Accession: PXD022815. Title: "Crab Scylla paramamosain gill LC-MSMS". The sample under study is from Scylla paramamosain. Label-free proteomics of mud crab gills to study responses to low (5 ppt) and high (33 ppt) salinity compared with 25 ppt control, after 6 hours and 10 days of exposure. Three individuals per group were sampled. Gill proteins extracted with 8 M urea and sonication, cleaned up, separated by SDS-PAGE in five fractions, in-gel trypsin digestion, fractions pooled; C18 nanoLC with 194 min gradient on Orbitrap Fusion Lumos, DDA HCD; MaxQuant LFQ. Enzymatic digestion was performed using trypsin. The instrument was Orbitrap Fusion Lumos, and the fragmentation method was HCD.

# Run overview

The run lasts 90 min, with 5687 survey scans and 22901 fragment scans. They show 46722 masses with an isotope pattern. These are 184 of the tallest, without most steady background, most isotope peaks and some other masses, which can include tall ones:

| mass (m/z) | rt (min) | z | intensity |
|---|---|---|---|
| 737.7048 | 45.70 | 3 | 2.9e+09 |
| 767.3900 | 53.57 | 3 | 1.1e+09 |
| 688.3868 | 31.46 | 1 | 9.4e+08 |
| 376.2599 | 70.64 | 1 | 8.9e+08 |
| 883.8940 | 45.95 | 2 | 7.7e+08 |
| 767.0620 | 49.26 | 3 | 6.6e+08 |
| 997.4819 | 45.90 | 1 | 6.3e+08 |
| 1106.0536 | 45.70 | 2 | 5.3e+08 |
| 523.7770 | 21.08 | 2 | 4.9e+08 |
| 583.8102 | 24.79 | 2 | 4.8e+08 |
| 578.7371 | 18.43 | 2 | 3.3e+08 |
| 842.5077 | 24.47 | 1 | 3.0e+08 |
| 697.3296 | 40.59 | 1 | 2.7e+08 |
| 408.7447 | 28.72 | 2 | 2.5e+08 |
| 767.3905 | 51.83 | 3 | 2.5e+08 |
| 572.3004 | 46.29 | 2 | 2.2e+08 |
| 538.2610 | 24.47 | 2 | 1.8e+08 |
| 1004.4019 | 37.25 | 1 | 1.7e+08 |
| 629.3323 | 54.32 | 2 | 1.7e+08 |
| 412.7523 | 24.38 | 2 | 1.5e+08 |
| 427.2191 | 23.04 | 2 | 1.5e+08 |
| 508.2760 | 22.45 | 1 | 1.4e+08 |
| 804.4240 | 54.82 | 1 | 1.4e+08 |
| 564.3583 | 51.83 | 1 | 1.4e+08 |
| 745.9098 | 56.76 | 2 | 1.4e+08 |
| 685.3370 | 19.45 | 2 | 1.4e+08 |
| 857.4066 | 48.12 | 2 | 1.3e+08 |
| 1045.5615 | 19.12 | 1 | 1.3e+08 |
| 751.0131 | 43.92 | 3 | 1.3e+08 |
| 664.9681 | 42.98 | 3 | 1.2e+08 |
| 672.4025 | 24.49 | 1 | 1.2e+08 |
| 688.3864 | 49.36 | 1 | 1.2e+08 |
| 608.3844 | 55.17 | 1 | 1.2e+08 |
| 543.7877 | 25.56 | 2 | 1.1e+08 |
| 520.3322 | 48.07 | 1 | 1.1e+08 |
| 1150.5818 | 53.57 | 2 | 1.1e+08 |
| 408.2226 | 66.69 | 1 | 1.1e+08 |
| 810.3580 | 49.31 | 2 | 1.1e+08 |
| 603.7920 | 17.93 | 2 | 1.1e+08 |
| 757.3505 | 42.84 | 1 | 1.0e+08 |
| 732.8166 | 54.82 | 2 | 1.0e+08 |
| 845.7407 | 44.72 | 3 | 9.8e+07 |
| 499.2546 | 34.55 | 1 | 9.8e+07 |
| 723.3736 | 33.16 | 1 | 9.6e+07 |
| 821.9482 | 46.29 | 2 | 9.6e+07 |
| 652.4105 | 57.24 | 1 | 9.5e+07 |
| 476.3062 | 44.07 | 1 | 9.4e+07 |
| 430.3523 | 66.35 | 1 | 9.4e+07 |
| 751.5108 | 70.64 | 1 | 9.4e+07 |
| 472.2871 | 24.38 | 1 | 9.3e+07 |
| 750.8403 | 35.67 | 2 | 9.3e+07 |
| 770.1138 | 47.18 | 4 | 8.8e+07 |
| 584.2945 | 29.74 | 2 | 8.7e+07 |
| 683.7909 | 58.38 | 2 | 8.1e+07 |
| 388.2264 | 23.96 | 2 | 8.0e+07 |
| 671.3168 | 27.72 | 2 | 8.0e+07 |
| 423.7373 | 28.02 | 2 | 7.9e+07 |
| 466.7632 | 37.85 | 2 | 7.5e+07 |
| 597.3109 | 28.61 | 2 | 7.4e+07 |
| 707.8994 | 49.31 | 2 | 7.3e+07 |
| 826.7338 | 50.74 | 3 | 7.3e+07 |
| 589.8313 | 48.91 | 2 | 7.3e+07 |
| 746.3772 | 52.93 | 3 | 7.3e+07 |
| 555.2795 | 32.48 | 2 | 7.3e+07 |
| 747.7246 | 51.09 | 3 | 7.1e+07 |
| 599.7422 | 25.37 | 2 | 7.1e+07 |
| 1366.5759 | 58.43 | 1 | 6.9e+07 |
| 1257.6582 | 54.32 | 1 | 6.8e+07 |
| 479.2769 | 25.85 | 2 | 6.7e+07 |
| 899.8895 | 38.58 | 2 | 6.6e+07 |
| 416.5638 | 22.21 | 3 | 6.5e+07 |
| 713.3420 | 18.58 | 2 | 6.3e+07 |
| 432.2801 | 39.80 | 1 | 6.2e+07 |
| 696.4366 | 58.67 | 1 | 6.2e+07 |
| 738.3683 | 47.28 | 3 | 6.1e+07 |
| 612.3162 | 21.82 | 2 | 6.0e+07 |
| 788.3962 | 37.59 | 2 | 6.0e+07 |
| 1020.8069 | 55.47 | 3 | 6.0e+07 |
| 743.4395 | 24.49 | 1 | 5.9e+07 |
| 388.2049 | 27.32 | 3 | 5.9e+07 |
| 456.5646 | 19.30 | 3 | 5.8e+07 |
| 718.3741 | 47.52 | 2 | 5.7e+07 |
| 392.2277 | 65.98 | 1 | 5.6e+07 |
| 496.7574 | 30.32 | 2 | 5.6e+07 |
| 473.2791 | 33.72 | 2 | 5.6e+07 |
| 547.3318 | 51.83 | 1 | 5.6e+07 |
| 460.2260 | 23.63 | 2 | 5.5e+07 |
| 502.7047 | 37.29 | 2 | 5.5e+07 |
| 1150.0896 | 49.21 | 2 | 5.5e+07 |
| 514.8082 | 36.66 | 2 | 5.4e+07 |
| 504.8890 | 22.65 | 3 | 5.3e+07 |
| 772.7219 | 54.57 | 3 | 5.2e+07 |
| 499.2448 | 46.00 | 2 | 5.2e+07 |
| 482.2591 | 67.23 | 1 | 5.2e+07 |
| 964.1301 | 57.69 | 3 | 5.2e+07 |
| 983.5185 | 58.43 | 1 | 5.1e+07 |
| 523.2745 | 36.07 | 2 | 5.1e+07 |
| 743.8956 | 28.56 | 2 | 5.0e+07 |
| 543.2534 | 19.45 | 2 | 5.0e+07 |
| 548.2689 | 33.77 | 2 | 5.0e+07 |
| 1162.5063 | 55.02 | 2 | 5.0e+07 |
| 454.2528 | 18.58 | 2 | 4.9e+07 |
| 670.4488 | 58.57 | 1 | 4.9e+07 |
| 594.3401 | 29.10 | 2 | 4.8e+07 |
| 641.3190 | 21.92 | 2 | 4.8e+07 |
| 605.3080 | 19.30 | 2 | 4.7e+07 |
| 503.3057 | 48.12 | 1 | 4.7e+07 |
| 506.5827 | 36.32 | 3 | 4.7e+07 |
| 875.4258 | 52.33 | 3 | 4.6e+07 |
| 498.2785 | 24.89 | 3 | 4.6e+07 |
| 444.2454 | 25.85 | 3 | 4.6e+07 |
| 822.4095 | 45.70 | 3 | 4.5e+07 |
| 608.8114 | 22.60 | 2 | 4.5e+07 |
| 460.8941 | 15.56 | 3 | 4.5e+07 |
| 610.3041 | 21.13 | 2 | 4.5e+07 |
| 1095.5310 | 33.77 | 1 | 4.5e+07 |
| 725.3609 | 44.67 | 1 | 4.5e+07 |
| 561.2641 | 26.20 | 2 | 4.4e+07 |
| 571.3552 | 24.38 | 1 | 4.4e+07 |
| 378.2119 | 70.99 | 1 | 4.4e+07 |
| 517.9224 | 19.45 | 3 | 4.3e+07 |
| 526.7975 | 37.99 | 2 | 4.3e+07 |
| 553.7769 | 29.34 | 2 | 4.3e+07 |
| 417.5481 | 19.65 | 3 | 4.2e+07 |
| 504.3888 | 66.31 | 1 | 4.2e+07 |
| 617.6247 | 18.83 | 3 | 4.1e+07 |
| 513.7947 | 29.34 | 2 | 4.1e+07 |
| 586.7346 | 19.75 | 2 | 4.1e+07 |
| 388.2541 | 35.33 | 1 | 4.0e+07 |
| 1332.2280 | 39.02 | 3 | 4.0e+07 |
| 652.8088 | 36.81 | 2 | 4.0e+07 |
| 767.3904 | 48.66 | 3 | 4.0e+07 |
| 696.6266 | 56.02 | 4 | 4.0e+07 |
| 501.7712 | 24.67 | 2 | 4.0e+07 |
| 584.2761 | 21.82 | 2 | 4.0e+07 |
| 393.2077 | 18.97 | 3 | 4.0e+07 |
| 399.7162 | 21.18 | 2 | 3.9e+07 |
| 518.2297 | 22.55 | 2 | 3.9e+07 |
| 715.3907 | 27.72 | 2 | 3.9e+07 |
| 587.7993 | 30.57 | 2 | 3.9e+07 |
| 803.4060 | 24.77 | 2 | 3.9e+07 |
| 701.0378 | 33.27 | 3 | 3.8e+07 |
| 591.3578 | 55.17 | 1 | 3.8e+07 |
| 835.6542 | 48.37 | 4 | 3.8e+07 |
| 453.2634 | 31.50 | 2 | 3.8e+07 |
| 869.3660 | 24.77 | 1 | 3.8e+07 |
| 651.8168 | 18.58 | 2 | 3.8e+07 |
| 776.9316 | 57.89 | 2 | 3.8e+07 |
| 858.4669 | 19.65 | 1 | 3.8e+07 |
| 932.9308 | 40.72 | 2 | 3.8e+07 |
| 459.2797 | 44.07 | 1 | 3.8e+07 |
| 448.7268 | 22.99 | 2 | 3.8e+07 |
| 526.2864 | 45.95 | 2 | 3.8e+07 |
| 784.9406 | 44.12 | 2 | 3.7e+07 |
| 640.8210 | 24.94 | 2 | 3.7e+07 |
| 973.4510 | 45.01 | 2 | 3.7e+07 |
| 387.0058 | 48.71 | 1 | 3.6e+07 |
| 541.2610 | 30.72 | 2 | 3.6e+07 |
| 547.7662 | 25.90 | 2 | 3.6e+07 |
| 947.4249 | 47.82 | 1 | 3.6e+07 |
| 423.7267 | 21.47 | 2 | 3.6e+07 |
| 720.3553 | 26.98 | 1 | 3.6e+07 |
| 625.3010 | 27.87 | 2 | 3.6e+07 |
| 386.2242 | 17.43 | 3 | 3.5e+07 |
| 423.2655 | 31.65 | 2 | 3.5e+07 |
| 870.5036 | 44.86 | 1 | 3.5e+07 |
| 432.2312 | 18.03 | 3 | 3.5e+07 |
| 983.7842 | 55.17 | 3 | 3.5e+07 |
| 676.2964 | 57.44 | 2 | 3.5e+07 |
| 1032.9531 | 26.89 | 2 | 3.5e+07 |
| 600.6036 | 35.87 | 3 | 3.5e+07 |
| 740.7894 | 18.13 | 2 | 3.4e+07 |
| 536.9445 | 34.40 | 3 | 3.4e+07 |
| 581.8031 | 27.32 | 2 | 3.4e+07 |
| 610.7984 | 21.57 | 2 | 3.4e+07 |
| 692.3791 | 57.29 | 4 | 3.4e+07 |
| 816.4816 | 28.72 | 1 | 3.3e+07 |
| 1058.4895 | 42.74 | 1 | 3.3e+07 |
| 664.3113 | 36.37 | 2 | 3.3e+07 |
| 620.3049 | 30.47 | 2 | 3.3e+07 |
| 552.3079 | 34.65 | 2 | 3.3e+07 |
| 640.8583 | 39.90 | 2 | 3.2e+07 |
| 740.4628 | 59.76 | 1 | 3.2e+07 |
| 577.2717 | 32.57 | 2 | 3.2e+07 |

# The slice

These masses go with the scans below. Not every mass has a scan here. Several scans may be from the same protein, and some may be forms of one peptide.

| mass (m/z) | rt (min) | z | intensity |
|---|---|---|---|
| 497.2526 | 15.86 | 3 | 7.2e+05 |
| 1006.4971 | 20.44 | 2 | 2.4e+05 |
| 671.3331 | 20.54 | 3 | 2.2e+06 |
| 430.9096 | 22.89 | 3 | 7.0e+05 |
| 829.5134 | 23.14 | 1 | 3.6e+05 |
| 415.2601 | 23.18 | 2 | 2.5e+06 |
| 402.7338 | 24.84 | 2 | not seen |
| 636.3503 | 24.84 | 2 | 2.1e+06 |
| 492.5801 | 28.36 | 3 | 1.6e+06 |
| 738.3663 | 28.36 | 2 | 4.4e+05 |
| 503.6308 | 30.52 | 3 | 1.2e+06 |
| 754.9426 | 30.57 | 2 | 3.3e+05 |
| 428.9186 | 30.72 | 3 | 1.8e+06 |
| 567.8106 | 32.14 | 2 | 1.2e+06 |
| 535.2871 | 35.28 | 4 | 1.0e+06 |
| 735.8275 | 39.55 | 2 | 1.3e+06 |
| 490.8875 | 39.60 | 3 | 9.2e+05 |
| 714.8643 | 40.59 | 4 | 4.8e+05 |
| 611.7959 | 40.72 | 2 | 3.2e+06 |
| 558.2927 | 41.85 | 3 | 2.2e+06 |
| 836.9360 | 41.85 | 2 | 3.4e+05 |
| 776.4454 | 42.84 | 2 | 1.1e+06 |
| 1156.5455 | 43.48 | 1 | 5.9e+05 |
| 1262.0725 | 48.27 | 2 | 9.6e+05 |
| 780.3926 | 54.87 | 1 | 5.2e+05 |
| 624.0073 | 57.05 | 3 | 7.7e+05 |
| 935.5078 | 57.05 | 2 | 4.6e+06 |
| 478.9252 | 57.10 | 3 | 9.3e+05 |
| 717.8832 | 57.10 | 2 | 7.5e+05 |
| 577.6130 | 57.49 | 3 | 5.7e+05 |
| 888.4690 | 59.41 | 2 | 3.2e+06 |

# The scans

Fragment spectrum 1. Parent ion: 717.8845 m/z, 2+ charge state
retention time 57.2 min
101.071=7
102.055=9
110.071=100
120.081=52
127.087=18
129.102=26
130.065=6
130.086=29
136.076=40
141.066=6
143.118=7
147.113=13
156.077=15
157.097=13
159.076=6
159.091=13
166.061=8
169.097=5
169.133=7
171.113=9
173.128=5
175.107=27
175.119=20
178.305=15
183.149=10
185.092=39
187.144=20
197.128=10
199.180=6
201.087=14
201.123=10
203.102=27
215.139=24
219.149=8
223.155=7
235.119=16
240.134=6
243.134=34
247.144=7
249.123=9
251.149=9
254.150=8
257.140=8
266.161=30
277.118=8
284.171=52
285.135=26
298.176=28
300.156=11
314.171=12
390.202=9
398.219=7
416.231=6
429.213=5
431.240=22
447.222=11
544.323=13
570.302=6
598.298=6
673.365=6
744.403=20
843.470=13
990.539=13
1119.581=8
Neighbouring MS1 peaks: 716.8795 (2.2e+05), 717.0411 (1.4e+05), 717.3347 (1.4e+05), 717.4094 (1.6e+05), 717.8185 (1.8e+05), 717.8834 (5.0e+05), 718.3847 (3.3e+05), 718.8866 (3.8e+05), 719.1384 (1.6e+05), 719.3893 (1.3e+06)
Interpreted peaks: 147.11 y1+, 284.17 y2+, 431.24 y3+, 544.32 y4+, 673.37 y5+, 744.40 y6+, 843.47 y7+, 990.54 y8+, 1119.58 y9+, 203.10 b2+, 129.10 y1-H2O+, 130.09 y1-NH3+, 266.16 y2-H2O+, 185.09 b2-H2O+, 298.18 b3-H2O+, 175.11 a2+, 143.12 VA-CO internal, 171.11 VA internal, 187.14 TL-CO internal, 197.13 TL-H2O internal, 201.09 AE internal, 215.14 TL internal, 219.15 FV-CO internal, 243.13 LE internal, 247.14 FV internal, 249.12 EF-CO internal, 257.14 FH-CO internal, 277.12 EF internal, 285.14 FH internal, 300.16 VAE internal, 314.17 AEL internal, 390.20 LEF internal, 398.22 LFH internal, 447.22 EFVA internal, 102.06 immonium E, 110.07 immonium H, 120.08 immonium F
Matches:
#1 TTLEFVAELFHK - 0.99
From: Dihydropteridine reductase (O3P69_005204, A0AAW0UAF1)

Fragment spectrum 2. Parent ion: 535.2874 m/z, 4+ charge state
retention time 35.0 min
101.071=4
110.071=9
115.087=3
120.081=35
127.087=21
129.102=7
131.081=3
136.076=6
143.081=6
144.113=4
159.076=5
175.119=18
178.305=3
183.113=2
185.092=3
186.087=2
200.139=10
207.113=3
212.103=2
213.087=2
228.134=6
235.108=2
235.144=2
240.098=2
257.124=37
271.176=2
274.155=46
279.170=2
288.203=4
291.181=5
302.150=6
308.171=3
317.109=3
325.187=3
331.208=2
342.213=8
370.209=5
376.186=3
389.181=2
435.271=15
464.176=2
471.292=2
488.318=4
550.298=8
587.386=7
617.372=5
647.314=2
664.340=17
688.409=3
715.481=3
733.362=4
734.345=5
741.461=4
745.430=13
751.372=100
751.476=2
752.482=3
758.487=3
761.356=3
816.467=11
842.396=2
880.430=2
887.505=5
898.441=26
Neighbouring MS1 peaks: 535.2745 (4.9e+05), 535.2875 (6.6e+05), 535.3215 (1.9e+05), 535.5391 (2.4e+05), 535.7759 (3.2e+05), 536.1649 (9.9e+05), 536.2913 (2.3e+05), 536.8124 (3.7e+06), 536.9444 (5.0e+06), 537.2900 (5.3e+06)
Interpreted peaks: 175.12 y1+, 617.37 y5+, 688.41 y6+, 745.43 y7+, 816.47 y8+, 887.51 y9+, 159.08 b2+, 200.14 y3-NH3++, 131.08 a2+, 101.07 immonium Q, 110.07 immonium H
Matches:
#1 TGSTEIGHLVQQAAGASNLKR - 0.90
From: aldehyde dehydrogenase (NAD(+)) (O3P69_009466, A0AAW0SVM7)

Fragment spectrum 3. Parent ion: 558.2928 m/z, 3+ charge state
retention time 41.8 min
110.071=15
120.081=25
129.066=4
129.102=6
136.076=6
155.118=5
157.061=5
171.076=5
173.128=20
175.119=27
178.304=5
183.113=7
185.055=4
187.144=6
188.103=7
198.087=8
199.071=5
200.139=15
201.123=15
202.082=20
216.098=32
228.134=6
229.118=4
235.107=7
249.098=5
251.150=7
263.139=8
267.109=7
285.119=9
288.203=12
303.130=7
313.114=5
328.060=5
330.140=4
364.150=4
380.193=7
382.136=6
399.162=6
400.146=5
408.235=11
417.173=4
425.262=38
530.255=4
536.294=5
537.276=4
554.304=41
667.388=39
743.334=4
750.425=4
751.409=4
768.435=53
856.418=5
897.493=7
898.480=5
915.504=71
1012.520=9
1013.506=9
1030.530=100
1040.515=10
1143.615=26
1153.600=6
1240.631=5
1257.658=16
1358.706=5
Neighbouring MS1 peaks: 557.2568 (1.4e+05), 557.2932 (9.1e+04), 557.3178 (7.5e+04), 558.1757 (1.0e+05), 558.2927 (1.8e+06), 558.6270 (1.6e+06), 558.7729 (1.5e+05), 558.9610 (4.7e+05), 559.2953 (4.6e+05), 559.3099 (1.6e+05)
Interpreted peaks: 175.12 y1+, 288.20 y2+, 425.26 y3+, 554.30 y4+, 667.39 y5+, 768.44 y6+, 915.50 y7+, 1030.53 y8+, 1143.62 y9+, 1257.66 y10+, 1358.71 y11+, 201.12 b2+, 530.26 b5+, 408.24 y3-NH3+, 536.29 y4-H2O+, 537.28 y4-NH3+, 750.43 y6-H2O+, 751.41 y6-NH3+, 897.49 y7-H2O+, 898.48 y7-NH3+, 1012.52 y8-H2O+, 1013.51 y8-NH3+, 1240.63 y10-NH3+, 183.11 b2-H2O+, 173.13 a2+, 188.10 NT-CO internal, 198.09 NT-H2O internal, 200.14 NI-CO internal, 202.08 SN internal, 216.10 NT internal, 228.13 NI internal, 229.12 ID internal, 249.10 EH-H2O internal, 251.15 HL internal, 267.11 EH internal, 285.12 SNT-H2O internal, 303.13 SNT internal, 330.14 NTN internal, 364.15 DFT internal, 380.19 IEH internal, 417.17 SNTN internal, 110.07 immonium H, 120.08 immonium F
Matches:
#1 ISNTNIDFTIEHLR - 0.99
From: Juvenile hormone binding protein 2 (JHBP2, A0A856NVJ5)

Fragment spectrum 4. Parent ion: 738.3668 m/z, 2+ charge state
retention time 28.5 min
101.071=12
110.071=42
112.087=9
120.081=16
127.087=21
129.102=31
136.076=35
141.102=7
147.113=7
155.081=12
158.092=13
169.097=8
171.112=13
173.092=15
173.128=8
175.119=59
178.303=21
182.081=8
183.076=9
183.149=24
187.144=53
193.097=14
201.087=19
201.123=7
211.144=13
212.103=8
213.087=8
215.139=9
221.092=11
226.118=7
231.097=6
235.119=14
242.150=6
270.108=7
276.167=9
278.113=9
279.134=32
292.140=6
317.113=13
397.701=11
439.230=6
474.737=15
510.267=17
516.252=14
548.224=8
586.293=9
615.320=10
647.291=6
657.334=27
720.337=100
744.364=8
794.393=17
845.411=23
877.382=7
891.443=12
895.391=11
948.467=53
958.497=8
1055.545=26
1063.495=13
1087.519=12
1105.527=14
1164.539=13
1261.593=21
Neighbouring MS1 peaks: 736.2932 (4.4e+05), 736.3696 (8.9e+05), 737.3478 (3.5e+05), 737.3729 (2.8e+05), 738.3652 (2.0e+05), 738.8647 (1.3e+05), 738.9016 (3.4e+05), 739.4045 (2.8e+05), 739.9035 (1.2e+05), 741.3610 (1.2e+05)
Interpreted peaks: 175.12 y1+, 276.17 y2+, 439.23 y3+, 510.27 y4+, 657.33 y5+, 794.39 y6+, 397.70 y6++, 891.44 y7+, 948.47 y8+, 474.74 y8++, 1063.50 y9+, 1164.54 y10+, 1261.59 y11+, 215.14 b2+, 158.09 y1-NH3+, 187.14 a2+, 127.09 GP-CO internal, 155.08 GP internal, 183.15 IP-CO internal, 211.14 IP internal, 235.12 PH internal, 270.11 DGP internal, 292.14 GPH internal, 110.07 immonium H, 112.09 immonium R-NH3, 120.08 immonium F, 136.08 immonium Y
Matches:
#1 TIPTDGPHFAYTR - 0.99
From: aldehyde dehydrogenase (NAD(+)) (O3P69_009466, A0AAW0SVM7)

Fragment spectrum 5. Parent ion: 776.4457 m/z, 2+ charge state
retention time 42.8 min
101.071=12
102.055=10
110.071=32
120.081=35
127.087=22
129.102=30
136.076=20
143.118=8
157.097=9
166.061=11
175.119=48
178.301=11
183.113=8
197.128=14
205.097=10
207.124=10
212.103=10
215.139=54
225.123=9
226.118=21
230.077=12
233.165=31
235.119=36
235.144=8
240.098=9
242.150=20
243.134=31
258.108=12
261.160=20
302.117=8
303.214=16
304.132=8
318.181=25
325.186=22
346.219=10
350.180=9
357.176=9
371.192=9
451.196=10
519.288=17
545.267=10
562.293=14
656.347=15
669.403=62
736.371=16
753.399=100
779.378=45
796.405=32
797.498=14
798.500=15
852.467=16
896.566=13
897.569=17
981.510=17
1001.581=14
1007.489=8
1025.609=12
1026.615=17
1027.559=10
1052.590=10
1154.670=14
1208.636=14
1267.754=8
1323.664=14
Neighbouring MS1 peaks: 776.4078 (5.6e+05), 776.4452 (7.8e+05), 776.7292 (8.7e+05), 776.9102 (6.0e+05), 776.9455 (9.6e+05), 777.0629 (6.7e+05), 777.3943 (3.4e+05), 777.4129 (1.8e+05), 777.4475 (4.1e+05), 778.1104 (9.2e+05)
Interpreted peaks: none made
Matches: unknown

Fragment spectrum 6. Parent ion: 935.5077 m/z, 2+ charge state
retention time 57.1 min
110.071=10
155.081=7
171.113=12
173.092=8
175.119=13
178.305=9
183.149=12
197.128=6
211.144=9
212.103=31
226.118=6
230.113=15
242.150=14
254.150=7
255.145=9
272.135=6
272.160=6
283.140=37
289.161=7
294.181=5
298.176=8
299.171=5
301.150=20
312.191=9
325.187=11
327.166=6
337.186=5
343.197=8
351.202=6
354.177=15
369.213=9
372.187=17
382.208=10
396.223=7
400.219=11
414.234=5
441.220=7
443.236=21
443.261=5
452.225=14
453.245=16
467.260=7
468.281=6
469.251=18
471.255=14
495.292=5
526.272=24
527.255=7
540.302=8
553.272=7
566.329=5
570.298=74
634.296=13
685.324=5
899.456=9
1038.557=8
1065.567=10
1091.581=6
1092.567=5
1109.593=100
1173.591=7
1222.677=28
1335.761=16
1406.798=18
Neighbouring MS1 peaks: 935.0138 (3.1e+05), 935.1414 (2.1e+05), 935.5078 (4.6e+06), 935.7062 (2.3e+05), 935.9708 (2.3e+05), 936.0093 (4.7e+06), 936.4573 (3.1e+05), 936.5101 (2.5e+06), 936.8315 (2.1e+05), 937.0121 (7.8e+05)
Interpreted peaks: 175.12 y1+, 289.16 y2+, 634.30 y5+, 1173.59 y10+, 230.11 b3+, 301.15 b4+, 400.22 b5+, 471.26 b6+, 272.14 y2-NH3+, 469.25 y4-CH4SO+, 570.30 y5-CH4SO+, 685.32 y6-CH4SO+, 899.46 y8-CH4SO+, 1109.59 y10-CH4SO+, 1222.68 y11-CH4SO+, 1335.76 y12-CH4SO+, 1406.80 y13-CH4SO+, 212.10 b3-H2O+, 283.14 b4-H2O+, 382.21 b5-H2O+, 453.25 b6-H2O+, 566.33 b7-H2O+, 443.26 a6+, 242.15 AVA internal, 254.15 TAV-H2O internal, 272.16 TAV internal, 294.18 PIT-H2O internal, 312.19 PIT internal, 343.20 ATAV internal, 540.30 PITLD internal
Matches:
#1 GATAVAILPITLDTPM[+15.9949]NR - 0.90
From: Dihydropteridine reductase (O3P69_005204, A0AAW0UAF1)

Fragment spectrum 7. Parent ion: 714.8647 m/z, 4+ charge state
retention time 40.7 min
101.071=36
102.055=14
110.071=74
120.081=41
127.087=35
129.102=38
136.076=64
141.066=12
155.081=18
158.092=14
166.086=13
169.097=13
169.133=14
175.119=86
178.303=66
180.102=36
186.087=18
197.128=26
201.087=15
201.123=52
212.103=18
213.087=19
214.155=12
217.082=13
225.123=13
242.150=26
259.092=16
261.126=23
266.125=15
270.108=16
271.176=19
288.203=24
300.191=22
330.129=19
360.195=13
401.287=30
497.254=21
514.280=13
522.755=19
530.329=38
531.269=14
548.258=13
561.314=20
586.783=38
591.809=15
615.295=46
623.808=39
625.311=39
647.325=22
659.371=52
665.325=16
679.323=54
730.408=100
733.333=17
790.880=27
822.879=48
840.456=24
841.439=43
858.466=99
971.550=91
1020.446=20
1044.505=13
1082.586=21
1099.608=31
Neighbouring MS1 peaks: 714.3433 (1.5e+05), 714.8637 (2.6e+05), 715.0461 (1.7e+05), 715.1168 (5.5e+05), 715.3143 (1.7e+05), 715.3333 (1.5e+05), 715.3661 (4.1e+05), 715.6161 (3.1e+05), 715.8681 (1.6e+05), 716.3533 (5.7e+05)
Interpreted peaks: 175.12 y1+, 288.20 y2+, 401.29 y3+, 530.33 y4+, 659.37 y5+, 730.41 y6+, 858.47 y7+, 971.55 y8+, 1099.61 y9+, 261.13 b2+, 360.20 b3+, 497.25 b4+, 625.31 b5+, 1044.51 b10+, 522.76 b10++, 586.78 b11++, 615.30 b12++, 679.32 b13++, 822.88 b16++, 158.09 y1-NH3+, 271.18 y2-NH3+, 840.46 y7-H2O+, 841.44 y7-NH3+, 1082.59 y9-NH3+, 197.13 b2-CH4SO+, 561.31 b5-CH4SO+, 186.09 QG internal, 201.09 AE internal, 214.16 IQ-CO internal, 217.08 TD internal, 242.15 IQ internal, 259.09 EE internal, 266.13 HQ internal, 330.13 AEE internal, 548.26 PHGGAQ internal, 101.07 immonium Q, 102.06 immonium E, 110.07 immonium H
Matches:
#1 IM[+15.9949]VHQPHGGAQGQATDIQIQAEEILR - 0.99
From: ATP-dependent Clp protease proteolytic subunit (O3P69_003004, A0AAW0UK04)

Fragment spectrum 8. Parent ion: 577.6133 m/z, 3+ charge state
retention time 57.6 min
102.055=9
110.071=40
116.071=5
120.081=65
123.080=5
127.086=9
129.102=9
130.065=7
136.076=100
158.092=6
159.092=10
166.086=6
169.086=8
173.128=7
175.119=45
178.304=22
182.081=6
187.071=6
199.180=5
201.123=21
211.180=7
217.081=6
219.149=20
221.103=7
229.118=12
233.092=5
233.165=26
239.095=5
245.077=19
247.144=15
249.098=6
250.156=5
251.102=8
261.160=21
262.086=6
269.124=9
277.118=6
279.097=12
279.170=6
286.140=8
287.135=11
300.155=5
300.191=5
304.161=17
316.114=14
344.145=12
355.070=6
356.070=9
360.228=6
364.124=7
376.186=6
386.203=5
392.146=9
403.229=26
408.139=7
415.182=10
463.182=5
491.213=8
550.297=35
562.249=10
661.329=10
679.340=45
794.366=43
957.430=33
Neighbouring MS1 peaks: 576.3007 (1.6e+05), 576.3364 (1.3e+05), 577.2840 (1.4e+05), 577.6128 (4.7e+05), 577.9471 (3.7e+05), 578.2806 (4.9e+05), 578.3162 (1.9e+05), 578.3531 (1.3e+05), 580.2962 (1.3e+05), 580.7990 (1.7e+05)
Interpreted peaks: 175.12 y1+, 304.16 y2+, 403.23 y3+, 550.30 y4+, 679.34 y5+, 794.37 y6+, 957.43 y7+, 261.16 b2+, 360.23 b3+, 158.09 y1-NH3+, 287.14 y2-NH3+, 386.20 y3-NH3+, 661.33 y5-H2O+, 233.17 a2+, 187.07 DA internal, 201.12 VE-CO internal, 217.08 ED-CO internal, 219.15 FV-CO internal, 229.12 VE internal, 245.08 ED internal, 247.14 FV internal, 251.10 YD-CO internal, 277.12 EF internal, 279.10 YD internal, 286.14 DAV internal, 316.11 EDA internal, 344.15 VED internal, 376.19 FVE internal, 392.15 DEF internal, 408.14 YDE internal, 415.18 VEDA internal, 491.21 FVED internal, 102.06 immonium E, 120.08 immonium F, 136.08 immonium Y
Matches:
#1 IFVEDAVYDEFVER - 0.99
From: aldehyde dehydrogenase (NAD(+)) (O3P69_009466, A0AAW0SVM7)

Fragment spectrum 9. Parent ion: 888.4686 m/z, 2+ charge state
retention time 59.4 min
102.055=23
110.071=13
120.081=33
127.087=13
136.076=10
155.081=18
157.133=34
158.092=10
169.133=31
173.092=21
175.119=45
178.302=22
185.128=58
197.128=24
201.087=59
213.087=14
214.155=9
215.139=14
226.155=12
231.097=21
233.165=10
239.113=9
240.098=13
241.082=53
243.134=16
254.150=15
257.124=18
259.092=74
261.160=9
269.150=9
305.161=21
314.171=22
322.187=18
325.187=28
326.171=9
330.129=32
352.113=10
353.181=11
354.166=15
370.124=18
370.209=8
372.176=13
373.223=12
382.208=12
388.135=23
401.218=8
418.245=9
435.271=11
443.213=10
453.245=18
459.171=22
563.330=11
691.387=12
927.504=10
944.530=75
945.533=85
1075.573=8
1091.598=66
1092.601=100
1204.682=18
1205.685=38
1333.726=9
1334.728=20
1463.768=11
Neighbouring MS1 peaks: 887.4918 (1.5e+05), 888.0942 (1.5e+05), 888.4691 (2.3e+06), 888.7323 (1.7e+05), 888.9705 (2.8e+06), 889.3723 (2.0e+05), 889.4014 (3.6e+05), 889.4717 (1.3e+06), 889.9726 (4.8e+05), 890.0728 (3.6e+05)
Interpreted peaks: 175.12 y1+, 322.19 y2+, 435.27 y3+, 563.33 y4+, 691.39 y5+, 944.53 y8+, 1091.60 y9+, 1204.68 y10+, 1333.73 y11+, 185.13 b2+, 314.17 b3+, 443.21 b4+, 158.09 y1-NH3+, 305.16 y2-NH3+, 418.25 y3-NH3+, 927.50 y8-NH3+, 157.13 a2+, 254.15 GPV internal, 325.19 PVQ internal, 330.13 AEE internal, 354.17 EEI-H2O internal, 370.12 EEE-H2O internal, 370.21 QQI internal, 372.18 EEI internal, 382.21 GPVQ internal, 388.14 EEE internal, 401.22 FGPV internal, 453.25 PVQQ internal, 459.17 AEEE internal, 102.06 immonium E, 120.08 immonium F, 945.53 y8+ M+1
Matches:
#1 IAEEEIFGPVQQIFR - 0.99
From: aldehyde dehydrogenase (NAD(+)) (O3P69_009466, A0AAW0SVM7)

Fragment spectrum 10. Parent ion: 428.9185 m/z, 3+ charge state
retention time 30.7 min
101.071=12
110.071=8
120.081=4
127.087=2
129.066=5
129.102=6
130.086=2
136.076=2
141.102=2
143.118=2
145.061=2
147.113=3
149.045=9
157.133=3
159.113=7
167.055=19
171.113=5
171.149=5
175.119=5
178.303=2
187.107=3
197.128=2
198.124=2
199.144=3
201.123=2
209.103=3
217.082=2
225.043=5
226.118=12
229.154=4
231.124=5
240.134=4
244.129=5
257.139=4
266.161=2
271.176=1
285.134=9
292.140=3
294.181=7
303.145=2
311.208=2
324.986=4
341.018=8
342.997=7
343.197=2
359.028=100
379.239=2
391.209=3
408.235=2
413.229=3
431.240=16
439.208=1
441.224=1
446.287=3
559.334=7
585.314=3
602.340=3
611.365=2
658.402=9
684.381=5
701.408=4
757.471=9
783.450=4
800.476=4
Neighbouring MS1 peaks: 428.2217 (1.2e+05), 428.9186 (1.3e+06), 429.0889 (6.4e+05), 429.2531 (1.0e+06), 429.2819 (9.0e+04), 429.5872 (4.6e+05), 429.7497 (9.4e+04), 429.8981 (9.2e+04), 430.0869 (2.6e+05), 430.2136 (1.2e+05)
Interpreted peaks: 147.11 y1+, 294.18 y2+, 431.24 y3+, 602.34 y4+, 701.41 y5+, 800.48 y6+, 129.07 b2+, 129.10 y1-H2O+, 130.09 y1-NH3+, 413.23 y3-H2O+, 585.31 y4-NH3+, 684.38 y5-NH3+, 783.45 y6-NH3+, 101.07 a2+, 226.12 GSV-H2O internal, 244.13 GSV internal, 343.20 GSVV internal, 408.24 VK[+43.0058]H internal, 110.07 immonium H, 120.08 immonium F
Matches:
#1 GALGSVVVK[+43.0058]HFK - 0.80
From: Dihydropteridine reductase (O3P69_005204, A0AAW0UAF1), if the peptide is right

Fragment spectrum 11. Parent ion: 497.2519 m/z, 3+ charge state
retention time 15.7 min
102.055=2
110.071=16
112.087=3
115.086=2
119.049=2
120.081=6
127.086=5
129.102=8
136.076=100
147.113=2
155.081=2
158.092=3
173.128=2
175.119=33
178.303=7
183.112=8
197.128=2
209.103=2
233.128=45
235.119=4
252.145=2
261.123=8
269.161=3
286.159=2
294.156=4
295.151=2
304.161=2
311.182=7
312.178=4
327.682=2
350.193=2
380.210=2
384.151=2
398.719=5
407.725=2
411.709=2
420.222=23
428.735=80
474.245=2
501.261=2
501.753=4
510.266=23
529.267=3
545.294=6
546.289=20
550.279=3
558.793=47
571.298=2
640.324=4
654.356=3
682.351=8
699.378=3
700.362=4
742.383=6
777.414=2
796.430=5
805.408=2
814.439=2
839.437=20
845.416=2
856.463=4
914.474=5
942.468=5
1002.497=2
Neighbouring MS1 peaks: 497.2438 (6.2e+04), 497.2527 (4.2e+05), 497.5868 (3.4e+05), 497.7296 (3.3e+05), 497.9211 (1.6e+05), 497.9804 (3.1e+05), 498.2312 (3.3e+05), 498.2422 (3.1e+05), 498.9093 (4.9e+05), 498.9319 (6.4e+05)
Interpreted peaks: 175.12 y1+, 312.18 y2+, 546.29 y4+, 380.21 y6++, 856.46 y7+, 428.74 y7++, 510.27 y8++, 558.79 y9++, 640.32 y10++, 158.09 y1-NH3+, 295.15 y2-NH3+, 529.27 y4-NH3+, 742.38 y6-NH3+, 839.44 y7-NH3+, 420.22 y7-NH3++, 1002.50 y8-NH3+, 501.75 y8-NH3++, 550.28 y9-NH3++, 183.11 a2+, 127.09 PG-CO internal, 155.08 PG internal, 233.13 YP-CO internal, 235.12 PH internal, 261.12 YP internal, 311.18 PGR internal, 474.25 YPGR internal, 545.29 PGRPH internal, 571.30 PYPGR internal, 682.35 PGRPHH internal, 110.07 immonium H, 112.09 immonium R-NH3, 136.08 immonium Y
Matches:
#1 [-17.0265]-QVYPYPGRPHHR - 0.99
From: Fibrinogen C-terminal domain-containing protein (O3P69_005722, A0AAW0U8G1)

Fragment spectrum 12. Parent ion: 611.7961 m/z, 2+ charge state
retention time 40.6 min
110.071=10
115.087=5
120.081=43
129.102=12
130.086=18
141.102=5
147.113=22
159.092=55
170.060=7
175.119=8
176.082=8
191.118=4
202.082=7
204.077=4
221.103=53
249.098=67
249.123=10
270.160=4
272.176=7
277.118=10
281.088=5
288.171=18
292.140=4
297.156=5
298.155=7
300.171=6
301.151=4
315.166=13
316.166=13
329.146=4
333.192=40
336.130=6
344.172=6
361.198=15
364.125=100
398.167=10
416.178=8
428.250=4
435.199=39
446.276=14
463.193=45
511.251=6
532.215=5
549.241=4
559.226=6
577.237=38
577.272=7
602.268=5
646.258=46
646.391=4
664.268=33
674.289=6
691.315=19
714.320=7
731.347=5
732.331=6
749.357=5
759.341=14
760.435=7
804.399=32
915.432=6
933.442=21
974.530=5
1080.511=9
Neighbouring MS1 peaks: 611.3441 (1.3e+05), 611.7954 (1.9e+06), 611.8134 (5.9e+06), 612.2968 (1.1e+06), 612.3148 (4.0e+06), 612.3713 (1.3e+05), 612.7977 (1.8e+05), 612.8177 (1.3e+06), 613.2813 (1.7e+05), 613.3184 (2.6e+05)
Interpreted peaks: 175.12 y1+, 361.20 y2+, 577.27 y4+, 691.32 y5+, 804.40 y6+, 933.44 y7+, 1080.51 y8+, 344.17 y2-NH3+, 674.29 y5-NH3+, 915.43 y7-H2O+, 115.09 a2+, 297.16 LNS-H2O internal, 315.17 LNS internal, 120.08 immonium F, 159.09 immonium W
Matches:
#1 AAFELNSEWR - 0.99
From: aldehyde dehydrogenase (NAD(+)) (O3P69_009466, A0AAW0SVM7)

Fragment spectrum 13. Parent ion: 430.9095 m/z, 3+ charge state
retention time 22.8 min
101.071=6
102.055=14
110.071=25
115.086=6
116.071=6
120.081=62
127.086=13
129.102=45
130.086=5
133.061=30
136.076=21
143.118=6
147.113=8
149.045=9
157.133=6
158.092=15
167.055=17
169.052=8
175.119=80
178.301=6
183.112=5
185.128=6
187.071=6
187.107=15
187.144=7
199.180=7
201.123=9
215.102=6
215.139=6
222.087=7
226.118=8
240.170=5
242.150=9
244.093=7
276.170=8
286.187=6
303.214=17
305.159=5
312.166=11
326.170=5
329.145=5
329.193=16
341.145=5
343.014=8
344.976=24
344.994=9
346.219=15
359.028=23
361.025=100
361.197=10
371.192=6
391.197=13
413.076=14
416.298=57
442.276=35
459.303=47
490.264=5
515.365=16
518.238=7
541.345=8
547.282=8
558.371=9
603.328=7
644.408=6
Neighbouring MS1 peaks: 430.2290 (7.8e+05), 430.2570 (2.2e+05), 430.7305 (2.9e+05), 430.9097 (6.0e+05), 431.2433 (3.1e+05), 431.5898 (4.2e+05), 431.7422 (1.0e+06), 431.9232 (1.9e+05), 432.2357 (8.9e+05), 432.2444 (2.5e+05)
Interpreted peaks: 175.12 y1+, 346.22 y2+, 459.30 y3+, 558.37 y4+, 276.17 b2+, 391.20 b3+, 490.26 b4+, 158.09 y1-NH3+, 329.19 y2-NH3+, 442.28 y3-NH3+, 541.35 y4-NH3+, 329.15 DVN internal, 102.06 immonium E, 120.08 immonium F
Matches:
#1 FKDVNEVIK[+43.0058]R - 0.90
From: aldehyde dehydrogenase (NAD(+)) (O3P69_009466, A0AAW0SVM7)

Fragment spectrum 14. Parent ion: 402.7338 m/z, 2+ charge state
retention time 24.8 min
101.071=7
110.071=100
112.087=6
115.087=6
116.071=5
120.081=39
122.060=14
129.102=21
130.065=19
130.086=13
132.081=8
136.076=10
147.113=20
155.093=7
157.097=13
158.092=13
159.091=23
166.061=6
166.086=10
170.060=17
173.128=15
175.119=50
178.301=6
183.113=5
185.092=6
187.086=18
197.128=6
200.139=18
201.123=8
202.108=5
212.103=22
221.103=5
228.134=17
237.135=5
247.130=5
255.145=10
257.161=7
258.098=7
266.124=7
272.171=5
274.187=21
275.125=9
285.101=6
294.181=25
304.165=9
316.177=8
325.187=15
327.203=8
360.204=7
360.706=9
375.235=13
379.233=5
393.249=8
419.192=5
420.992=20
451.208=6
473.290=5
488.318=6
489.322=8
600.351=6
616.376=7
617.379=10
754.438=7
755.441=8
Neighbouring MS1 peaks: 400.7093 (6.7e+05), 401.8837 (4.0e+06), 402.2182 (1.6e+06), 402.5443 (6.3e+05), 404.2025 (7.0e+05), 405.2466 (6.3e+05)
Interpreted peaks: none made
Matches: unknown

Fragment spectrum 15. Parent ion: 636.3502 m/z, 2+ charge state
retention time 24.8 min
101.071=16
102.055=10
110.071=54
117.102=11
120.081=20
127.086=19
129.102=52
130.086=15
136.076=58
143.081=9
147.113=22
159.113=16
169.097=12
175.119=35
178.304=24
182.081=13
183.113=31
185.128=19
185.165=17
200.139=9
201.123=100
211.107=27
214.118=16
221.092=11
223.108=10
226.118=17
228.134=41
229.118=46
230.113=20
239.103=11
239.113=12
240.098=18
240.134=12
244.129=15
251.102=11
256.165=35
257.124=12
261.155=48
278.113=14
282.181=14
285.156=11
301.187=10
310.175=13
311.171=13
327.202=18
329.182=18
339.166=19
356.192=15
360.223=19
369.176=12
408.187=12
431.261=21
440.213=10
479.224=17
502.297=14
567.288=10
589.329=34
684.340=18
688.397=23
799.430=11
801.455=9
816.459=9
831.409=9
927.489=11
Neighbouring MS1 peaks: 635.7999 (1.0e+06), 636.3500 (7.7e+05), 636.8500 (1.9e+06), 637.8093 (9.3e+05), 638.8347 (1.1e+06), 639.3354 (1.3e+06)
Interpreted peaks: 147.11 y1+, 261.16 y2+, 360.22 y3+, 431.26 y4+, 502.30 y5+, 589.33 y6+, 688.40 y7+, 816.46 y8+, 229.12 b2+, 129.10 y1-H2O+, 130.09 y1-NH3+, 244.13 y2-NH3+, 799.43 y8-NH3+, 927.49 y9-NH3+, 211.11 b2-H2O+, 310.18 b3-H2O+, 102.06 a1+, 201.12 a2+, 230.11 SAA internal, 285.16 AVN internal, 327.20 VVQ internal, 329.18 VSAA internal, 356.19 VQQ internal, 101.07 immonium Q
Matches:
#1 EVVQQVSAAVNK - 0.99
From: Fibrinogen C-terminal domain-containing protein (O3P69_005722, A0AAW0U8G1)

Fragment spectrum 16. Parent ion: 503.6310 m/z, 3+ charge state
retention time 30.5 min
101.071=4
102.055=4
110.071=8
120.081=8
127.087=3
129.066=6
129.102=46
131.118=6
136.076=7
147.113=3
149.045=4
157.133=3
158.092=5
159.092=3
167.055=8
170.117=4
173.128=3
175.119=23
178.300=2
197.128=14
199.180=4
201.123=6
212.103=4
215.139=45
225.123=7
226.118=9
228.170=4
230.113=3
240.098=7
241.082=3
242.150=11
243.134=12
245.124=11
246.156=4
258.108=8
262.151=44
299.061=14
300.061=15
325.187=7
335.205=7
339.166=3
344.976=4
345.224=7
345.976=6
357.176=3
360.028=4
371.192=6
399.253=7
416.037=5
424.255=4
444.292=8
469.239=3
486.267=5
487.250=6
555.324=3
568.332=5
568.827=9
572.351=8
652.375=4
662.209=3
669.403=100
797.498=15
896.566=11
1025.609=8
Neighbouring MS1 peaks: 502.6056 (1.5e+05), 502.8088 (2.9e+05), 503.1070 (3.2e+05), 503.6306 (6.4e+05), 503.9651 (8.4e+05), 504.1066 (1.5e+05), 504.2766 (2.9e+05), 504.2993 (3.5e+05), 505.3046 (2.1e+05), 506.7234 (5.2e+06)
Interpreted peaks: 175.12 y1+, 246.16 y2+, 345.22 y3+, 444.29 y4+, 572.35 y5+, 669.40 y6+, 335.21 y6++, 797.50 y7+, 399.25 y7++, 896.57 y8+, 1025.61 y9+, 243.13 b2+, 158.09 y1-NH3+, 555.32 y5-NH3+, 652.38 y6-NH3+, 568.33 y10-H2O++, 568.83 y10-NH3++, 225.12 b2-H2O+, 102.06 a1+, 215.14 a2+, 226.12 PQ internal, 228.17 VK internal, 230.11 QE-CO internal, 240.10 QE-H2O internal, 242.15 LQ internal, 258.11 QE internal, 325.19 PQV internal, 339.17 QEV-H2O internal, 357.18 QEV internal, 371.19 LQE internal, 424.26 PQVV internal, 101.07 immonium Q
Matches:
#1 EILQEVKPQVVAR - 0.99
From: Juvenile hormone binding protein 2 (JHBP2, A0A856NVJ5)

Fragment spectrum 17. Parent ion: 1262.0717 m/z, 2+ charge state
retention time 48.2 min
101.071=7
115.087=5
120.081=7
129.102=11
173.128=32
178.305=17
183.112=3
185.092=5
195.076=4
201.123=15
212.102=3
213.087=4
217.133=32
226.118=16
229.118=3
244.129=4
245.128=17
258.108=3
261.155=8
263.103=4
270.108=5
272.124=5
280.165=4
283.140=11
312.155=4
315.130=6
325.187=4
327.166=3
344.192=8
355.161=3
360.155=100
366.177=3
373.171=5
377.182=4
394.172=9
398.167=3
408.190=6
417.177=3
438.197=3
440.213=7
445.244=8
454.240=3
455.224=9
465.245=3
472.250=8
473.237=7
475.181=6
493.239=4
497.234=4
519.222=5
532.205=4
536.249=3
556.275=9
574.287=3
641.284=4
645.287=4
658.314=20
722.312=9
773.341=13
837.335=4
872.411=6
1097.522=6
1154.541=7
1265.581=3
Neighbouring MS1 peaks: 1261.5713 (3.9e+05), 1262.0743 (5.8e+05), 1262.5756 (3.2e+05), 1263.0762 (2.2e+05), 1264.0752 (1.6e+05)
Interpreted peaks: 261.16 y2+, 408.19 y3+, 536.25 y4+, 722.31 y6+, 837.34 y7+, 201.12 b2+, 373.17 b4+, 129.10 y1-H2O+, 244.13 y2-NH3+, 344.19 y3-CH4SO+, 472.25 y4-CH4SO+, 519.22 y4-NH3+, 658.31 y6-CH4SO+, 773.34 y7-CH4SO+, 872.41 y8-CH4SO+, 1097.52 y10-CH4SO+, 1154.54 y11-CH4SO+, 183.11 b2-H2O+, 355.16 b4-H2O+, 173.13 a2+, 101.07 immonium Q, 120.08 immonium F
Matches:
#1 TVGDPFDLTTEQGPQVDGEQM[+15.9949]NK with an M+1 precursor - 0.90
From: aldehyde dehydrogenase (NAD(+)) (O3P69_009466, A0AAW0SVM7)

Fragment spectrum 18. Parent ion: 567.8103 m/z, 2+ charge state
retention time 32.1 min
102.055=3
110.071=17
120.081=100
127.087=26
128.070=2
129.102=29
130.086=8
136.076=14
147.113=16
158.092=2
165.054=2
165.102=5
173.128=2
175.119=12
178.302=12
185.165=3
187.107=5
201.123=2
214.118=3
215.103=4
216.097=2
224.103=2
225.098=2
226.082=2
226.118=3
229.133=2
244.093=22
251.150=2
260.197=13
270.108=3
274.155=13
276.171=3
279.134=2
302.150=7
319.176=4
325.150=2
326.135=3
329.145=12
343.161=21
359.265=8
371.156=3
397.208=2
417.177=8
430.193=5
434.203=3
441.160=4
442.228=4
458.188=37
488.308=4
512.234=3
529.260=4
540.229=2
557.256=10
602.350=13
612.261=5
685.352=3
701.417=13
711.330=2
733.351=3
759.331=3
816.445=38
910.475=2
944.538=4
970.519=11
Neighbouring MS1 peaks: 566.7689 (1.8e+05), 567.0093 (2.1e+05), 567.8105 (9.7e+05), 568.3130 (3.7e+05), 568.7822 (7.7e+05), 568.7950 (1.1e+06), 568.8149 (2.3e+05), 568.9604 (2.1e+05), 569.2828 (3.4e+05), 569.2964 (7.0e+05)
Interpreted peaks: 147.11 y1+, 260.20 y2+, 359.27 y3+, 488.31 y4+, 602.35 y5+, 701.42 y6+, 816.45 y7+, 319.18 b2+, 434.20 b3+, 129.10 y1-H2O+, 130.09 y1-NH3+, 970.52 y8-NH3+, 302.15 b2-NH3+, 417.18 b3-NH3+, 759.33 b6-NH3+, 187.11 DV-CO internal, 214.12 VN internal, 215.10 DV internal, 216.10 NE-CO internal, 226.08 NE-H2O internal, 244.09 NE internal, 325.15 VNE-H2O internal, 329.15 DVN internal, 343.16 VNE internal, 442.23 VNEV internal, 458.19 DVNE internal, 102.06 immonium E, 120.08 immonium F
Matches:
#1 FK[+43.0058]DVNEVIK - 0.85
From: aldehyde dehydrogenase (NAD(+)) (O3P69_009466, A0AAW0SVM7)

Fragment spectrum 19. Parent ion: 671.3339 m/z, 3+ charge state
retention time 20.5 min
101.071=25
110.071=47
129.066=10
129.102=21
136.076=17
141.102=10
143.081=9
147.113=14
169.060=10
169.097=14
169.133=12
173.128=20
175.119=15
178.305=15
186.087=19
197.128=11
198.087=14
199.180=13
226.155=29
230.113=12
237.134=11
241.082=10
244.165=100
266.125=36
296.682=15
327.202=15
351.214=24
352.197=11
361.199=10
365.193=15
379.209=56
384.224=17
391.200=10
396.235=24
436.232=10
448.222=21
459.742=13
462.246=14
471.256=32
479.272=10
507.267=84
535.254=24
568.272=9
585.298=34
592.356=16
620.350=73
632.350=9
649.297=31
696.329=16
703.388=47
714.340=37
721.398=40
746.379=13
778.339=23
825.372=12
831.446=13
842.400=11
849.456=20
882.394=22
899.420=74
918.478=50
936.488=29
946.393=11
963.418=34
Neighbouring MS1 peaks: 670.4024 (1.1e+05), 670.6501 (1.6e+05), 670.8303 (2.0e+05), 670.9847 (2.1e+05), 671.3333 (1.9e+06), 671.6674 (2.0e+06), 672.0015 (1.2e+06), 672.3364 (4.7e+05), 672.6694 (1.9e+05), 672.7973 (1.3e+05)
Interpreted peaks: 147.11 y1+, 244.17 y2+, 391.20 y3+, 448.22 y4+, 535.25 y5+, 649.30 y6+, 778.34 y7+, 963.42 y9+, 143.08 b2+, 379.21 b4+, 507.27 b5+, 620.35 b6+, 721.40 b7+, 361.20 b7++, 849.46 b8+, 936.49 b9+, 129.10 y1-H2O+, 226.16 y2-H2O+, 327.20 y3-CH4SO+, 384.22 y4-CH4SO+, 471.26 y5-CH4SO+, 585.30 y6-CH4SO+, 714.34 y7-CH4SO+, 842.40 y8-CH4SO+, 899.42 y9-CH4SO+, 946.39 y9-NH3+, 703.39 b7-H2O+, 352.20 b7-H2O++, 831.45 b8-H2O+, 918.48 b9-H2O+, 459.74 b9-H2O++, 351.21 a4+, 479.27 a5+, 592.36 a6+, 186.09 GQ internal, 230.11 TQ internal, 237.13 VH internal, 266.13 HQ internal, 365.19 VHQ internal, 436.23 AVHQ internal, 101.07 immonium Q, 110.07 immonium H
Matches:
#1 AAVHQLTQSLGQENSGM[+15.9949]PK - 0.99
From: Dihydropteridine reductase (O3P69_005204, A0AAW0UAF1)

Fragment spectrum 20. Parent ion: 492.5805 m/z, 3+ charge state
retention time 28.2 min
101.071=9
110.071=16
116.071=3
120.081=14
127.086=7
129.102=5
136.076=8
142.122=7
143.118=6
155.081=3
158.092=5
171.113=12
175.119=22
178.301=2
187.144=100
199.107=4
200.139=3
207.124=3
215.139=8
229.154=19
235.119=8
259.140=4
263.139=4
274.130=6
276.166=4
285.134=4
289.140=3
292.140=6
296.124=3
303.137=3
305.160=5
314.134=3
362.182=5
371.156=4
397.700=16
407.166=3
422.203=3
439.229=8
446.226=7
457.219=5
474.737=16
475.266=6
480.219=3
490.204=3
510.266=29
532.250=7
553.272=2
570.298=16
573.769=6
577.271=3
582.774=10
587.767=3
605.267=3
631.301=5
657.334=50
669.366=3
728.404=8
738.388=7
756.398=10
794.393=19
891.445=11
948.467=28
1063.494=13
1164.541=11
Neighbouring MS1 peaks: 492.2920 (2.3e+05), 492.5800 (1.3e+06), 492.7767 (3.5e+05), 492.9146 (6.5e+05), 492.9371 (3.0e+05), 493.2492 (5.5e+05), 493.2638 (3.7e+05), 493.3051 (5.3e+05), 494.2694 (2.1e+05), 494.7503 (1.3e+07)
The same neutral mass as scan 4, in a different charge state and at about the same time. Recurring here: scan 4's y5+, y6+, y6++, y7+, y8+, y8++, y9+ and y10+.
Interpreted peaks: 175.12 y1+, 276.17 y2+, 439.23 y3+, 510.27 y4+, 657.33 y5+, 794.39 y6+, 397.70 y6++, 891.45 y7+, 446.23 y7++, 948.47 y8+, 474.74 y8++, 1063.49 y9+, 532.25 y9++, 1164.54 y10+, 582.77 y10++, 631.30 y11++, 215.14 b2+, 158.09 y1-NH3+, 259.14 y2-NH3+, 422.20 y3-NH3+, 573.77 y10-H2O++, 187.14 a2+, 127.09 GP-CO internal, 155.08 GP internal, 171.11 PT-CO internal, 199.11 PT internal, 207.12 PH-CO internal, 235.12 PH internal, 285.13 HF internal, 292.14 GPH internal, 296.12 PTD-H2O internal, 314.13 PTD internal, 371.16 PTDG internal, 407.17 DGPH internal, 605.27 PTDGPH internal, 110.07 immonium H, 120.08 immonium F, 136.08 immonium Y
Matches:
#1 TIPTDGPHFAYTR - 0.99
From: aldehyde dehydrogenase (NAD(+)) (O3P69_009466, A0AAW0SVM7)

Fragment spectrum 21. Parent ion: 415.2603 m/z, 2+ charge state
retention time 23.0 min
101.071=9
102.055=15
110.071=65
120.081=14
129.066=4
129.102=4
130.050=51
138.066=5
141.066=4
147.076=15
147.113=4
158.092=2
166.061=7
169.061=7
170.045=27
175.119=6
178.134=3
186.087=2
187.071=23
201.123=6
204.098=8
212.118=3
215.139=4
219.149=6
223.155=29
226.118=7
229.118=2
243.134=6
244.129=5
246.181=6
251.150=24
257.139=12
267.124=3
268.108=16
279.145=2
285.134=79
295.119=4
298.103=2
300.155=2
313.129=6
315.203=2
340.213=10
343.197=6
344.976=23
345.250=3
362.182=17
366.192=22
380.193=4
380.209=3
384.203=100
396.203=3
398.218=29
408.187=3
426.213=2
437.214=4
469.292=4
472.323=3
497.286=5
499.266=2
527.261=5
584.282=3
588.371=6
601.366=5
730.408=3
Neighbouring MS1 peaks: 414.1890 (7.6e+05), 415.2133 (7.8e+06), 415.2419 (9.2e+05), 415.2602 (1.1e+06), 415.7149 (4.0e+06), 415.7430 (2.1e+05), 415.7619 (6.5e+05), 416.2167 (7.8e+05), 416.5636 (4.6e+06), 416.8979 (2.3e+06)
Interpreted peaks: 147.11 y1+, 246.18 y2+, 345.25 y3+, 588.37 y6+, 129.07 b2+, 129.10 y1-H2O+, 101.07 a2+
Matches:
#1 GALGSVVVK - 0.90
From: Dihydropteridine reductase (O3P69_005204, A0AAW0UAF1)

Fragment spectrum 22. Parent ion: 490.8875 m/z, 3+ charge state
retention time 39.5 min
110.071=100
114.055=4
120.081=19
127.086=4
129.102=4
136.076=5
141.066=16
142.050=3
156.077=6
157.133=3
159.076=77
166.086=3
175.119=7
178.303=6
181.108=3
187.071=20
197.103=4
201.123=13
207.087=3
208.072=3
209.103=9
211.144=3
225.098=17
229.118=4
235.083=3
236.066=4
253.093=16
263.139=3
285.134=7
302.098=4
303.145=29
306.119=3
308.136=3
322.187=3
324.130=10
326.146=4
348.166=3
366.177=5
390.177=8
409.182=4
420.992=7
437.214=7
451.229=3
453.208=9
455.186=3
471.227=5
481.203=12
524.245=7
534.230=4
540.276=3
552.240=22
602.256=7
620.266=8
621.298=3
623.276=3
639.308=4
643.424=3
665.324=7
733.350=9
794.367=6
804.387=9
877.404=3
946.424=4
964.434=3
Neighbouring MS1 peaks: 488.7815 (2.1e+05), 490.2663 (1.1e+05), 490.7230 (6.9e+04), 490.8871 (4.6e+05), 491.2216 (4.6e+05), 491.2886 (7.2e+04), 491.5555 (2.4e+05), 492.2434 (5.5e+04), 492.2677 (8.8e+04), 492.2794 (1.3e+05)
Interpreted peaks: 166.09 y1+, 303.15 y2+, 390.18 y3+, 620.27 y5+, 733.35 y6+, 804.39 y7+, 471.23 y8++, 187.07 b2+, 302.10 b3+, 285.13 y2-H2O+, 602.26 y5-H2O+, 159.08 a2+, 181.11 HA-CO internal, 197.10 SH-CO internal, 201.12 DL-CO internal, 207.09 SH-H2O internal, 209.10 HA internal, 225.10 SH internal, 229.12 DL internal, 253.09 DH internal, 308.14 TSH-H2O internal, 322.19 HAI internal, 324.13 DHA internal, 326.15 TSH internal, 366.18 LDH internal, 437.21 LDHA internal, 451.23 HAIE internal, 455.19 ETSH internal, 481.20 DLDH internal, 110.07 immonium H, 120.08 immonium F
Matches:
#1 DADLDHAIETSHF - 0.99
From: aldehyde dehydrogenase (NAD(+)) (O3P69_009466, A0AAW0SVM7)

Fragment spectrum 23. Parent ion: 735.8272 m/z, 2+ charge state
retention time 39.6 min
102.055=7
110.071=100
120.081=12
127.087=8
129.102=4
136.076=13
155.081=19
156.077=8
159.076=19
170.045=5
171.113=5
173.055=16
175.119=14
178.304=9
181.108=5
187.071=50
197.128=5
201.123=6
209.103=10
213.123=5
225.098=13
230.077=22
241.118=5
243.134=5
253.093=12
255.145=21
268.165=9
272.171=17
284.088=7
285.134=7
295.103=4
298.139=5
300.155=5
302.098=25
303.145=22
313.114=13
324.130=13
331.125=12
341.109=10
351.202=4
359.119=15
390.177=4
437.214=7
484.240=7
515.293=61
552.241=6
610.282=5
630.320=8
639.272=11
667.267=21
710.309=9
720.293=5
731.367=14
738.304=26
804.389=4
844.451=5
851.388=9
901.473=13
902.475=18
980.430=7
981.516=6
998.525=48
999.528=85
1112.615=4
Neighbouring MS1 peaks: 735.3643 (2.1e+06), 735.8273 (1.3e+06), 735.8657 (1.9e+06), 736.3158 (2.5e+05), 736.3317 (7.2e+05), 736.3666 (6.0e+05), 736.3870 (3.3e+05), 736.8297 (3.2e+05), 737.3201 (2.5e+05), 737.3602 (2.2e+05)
Same neutral mass as scan 22, in a different charge state and at about the same time. Shared peaks include scan 22's b2+, b3+, y2+, y3+ and y7+.
Interpreted peaks: 303.15 y2+, 390.18 y3+, 804.39 y7+, 187.07 b2+, 302.10 b3+, 667.27 b6+, 738.30 b7+, 851.39 b8+, 980.43 b9+, 285.13 y2-H2O+, 284.09 b3-H2O+, 720.29 b7-H2O+, 159.08 a2+, 639.27 a6+, 710.31 a7+, 300.16 ADL internal, 324.13 DHA internal, 437.21 LDHA internal, 102.06 immonium E, 110.07 immonium H, 120.08 immonium F
Matches:
#1 DADLDHAIETSHF - 0.99
From: aldehyde dehydrogenase (NAD(+)) (O3P69_009466, A0AAW0SVM7)

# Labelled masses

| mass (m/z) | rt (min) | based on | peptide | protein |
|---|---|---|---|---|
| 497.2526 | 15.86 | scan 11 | [-17.0265]-QVYPYPGRPHHR | Fibrinogen C-terminal domain-containing protein (A0AAW0U8G1) |
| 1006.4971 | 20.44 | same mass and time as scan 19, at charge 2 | AAVHQLTQSLGQENSGM[+15.9949]PK | Dihydropteridine reductase (A0AAW0UAF1) |
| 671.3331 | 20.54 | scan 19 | AAVHQLTQSLGQENSGM[+15.9949]PK | Dihydropteridine reductase (A0AAW0UAF1) |
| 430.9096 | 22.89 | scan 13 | FKDVNEVIK[+43.0058]R | aldehyde dehydrogenase (NAD(+)) (A0AAW0SVM7) |
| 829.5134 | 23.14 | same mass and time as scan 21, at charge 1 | GALGSVVVK | Dihydropteridine reductase (A0AAW0UAF1) |
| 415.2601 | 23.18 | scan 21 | GALGSVVVK | Dihydropteridine reductase (A0AAW0UAF1) |
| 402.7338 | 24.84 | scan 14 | unassigned | - |
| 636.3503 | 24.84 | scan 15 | EVVQQVSAAVNK | Fibrinogen C-terminal domain-containing protein (A0AAW0U8G1) |
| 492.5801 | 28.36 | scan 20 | TIPTDGPHFAYTR | aldehyde dehydrogenase (NAD(+)) (A0AAW0SVM7) |
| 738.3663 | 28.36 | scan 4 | TIPTDGPHFAYTR | aldehyde dehydrogenase (NAD(+)) (A0AAW0SVM7) |
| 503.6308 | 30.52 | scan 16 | EILQEVKPQVVAR | JHBP2 |
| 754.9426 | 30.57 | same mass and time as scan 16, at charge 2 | EILQEVKPQVVAR | JHBP2 |
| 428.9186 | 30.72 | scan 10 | GALGSVVVK[+43.0058]HFK (uncertain) | Dihydropteridine reductase (A0AAW0UAF1), if the peptide is right |
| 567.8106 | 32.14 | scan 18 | FK[+43.0058]DVNEVIK | aldehyde dehydrogenase (NAD(+)) (A0AAW0SVM7) |
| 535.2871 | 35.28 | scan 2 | TGSTEIGHLVQQAAGASNLKR | aldehyde dehydrogenase (NAD(+)) (A0AAW0SVM7) |
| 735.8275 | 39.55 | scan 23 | DADLDHAIETSHF | aldehyde dehydrogenase (NAD(+)) (A0AAW0SVM7) |
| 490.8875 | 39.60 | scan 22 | DADLDHAIETSHF | aldehyde dehydrogenase (NAD(+)) (A0AAW0SVM7) |
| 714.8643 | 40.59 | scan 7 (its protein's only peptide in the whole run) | IM[+15.9949]VHQPHGGAQGQATDIQIQAEEILR | ATP-dependent Clp protease proteolytic subunit (A0AAW0UK04) (rests on one peptide) |
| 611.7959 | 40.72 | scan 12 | AAFELNSEWR | aldehyde dehydrogenase (NAD(+)) (A0AAW0SVM7) |
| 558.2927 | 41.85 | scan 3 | ISNTNIDFTIEHLR | JHBP2 |
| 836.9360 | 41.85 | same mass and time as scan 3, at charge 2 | ISNTNIDFTIEHLR | JHBP2 |
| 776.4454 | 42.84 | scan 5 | unassigned | - |
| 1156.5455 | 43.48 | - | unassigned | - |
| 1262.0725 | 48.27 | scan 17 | TVGDPFDLTTEQGPQVDGEQM[+15.9949]NK with an M+1 precursor | aldehyde dehydrogenase (NAD(+)) (A0AAW0SVM7) |
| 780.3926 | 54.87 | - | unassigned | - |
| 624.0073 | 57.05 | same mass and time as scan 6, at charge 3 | GATAVAILPITLDTPM[+15.9949]NR | Dihydropteridine reductase (A0AAW0UAF1) |
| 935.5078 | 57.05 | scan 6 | GATAVAILPITLDTPM[+15.9949]NR | Dihydropteridine reductase (A0AAW0UAF1) |
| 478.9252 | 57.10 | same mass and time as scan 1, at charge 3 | TTLEFVAELFHK | Dihydropteridine reductase (A0AAW0UAF1) |
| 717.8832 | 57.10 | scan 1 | TTLEFVAELFHK | Dihydropteridine reductase (A0AAW0UAF1) |
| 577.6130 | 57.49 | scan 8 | IFVEDAVYDEFVER | aldehyde dehydrogenase (NAD(+)) (A0AAW0SVM7) |
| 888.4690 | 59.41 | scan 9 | IAEEEIFGPVQQIFR | aldehyde dehydrogenase (NAD(+)) (A0AAW0SVM7) |

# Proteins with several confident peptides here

- Scans 1, 6, 19 and 21: 4 peptides of Dihydropteridine reductase (O3P69_005204, A0AAW0UAF1). These scans cover residues 44-52, 179-215 and 227-238 of its 267 residues. Scan 10 may belong here too.
- Scans 2, 4, 8, 9, 12, 13, 17, 18, 20, 22 and 23: 9 peptides of aldehyde dehydrogenase (NAD(+)) (O3P69_009466, A0AAW0SVM7). These scans cover residues 91-100, 166-178, 267-287, 303-315, 331-344, 353-375 and 418-442 of its 523 residues.
- Scans 3 and 16: 2 peptides of Juvenile hormone binding protein 2 (JHBP2, A0A856NVJ5). These scans cover residues 173-186 and 213-225 of its 250 residues.
- Scans 11 and 15: 2 peptides of Fibrinogen C-terminal domain-containing protein (O3P69_005722, A0AAW0U8G1). These scans cover residues 77-88 and 111-122 of its 309 residues.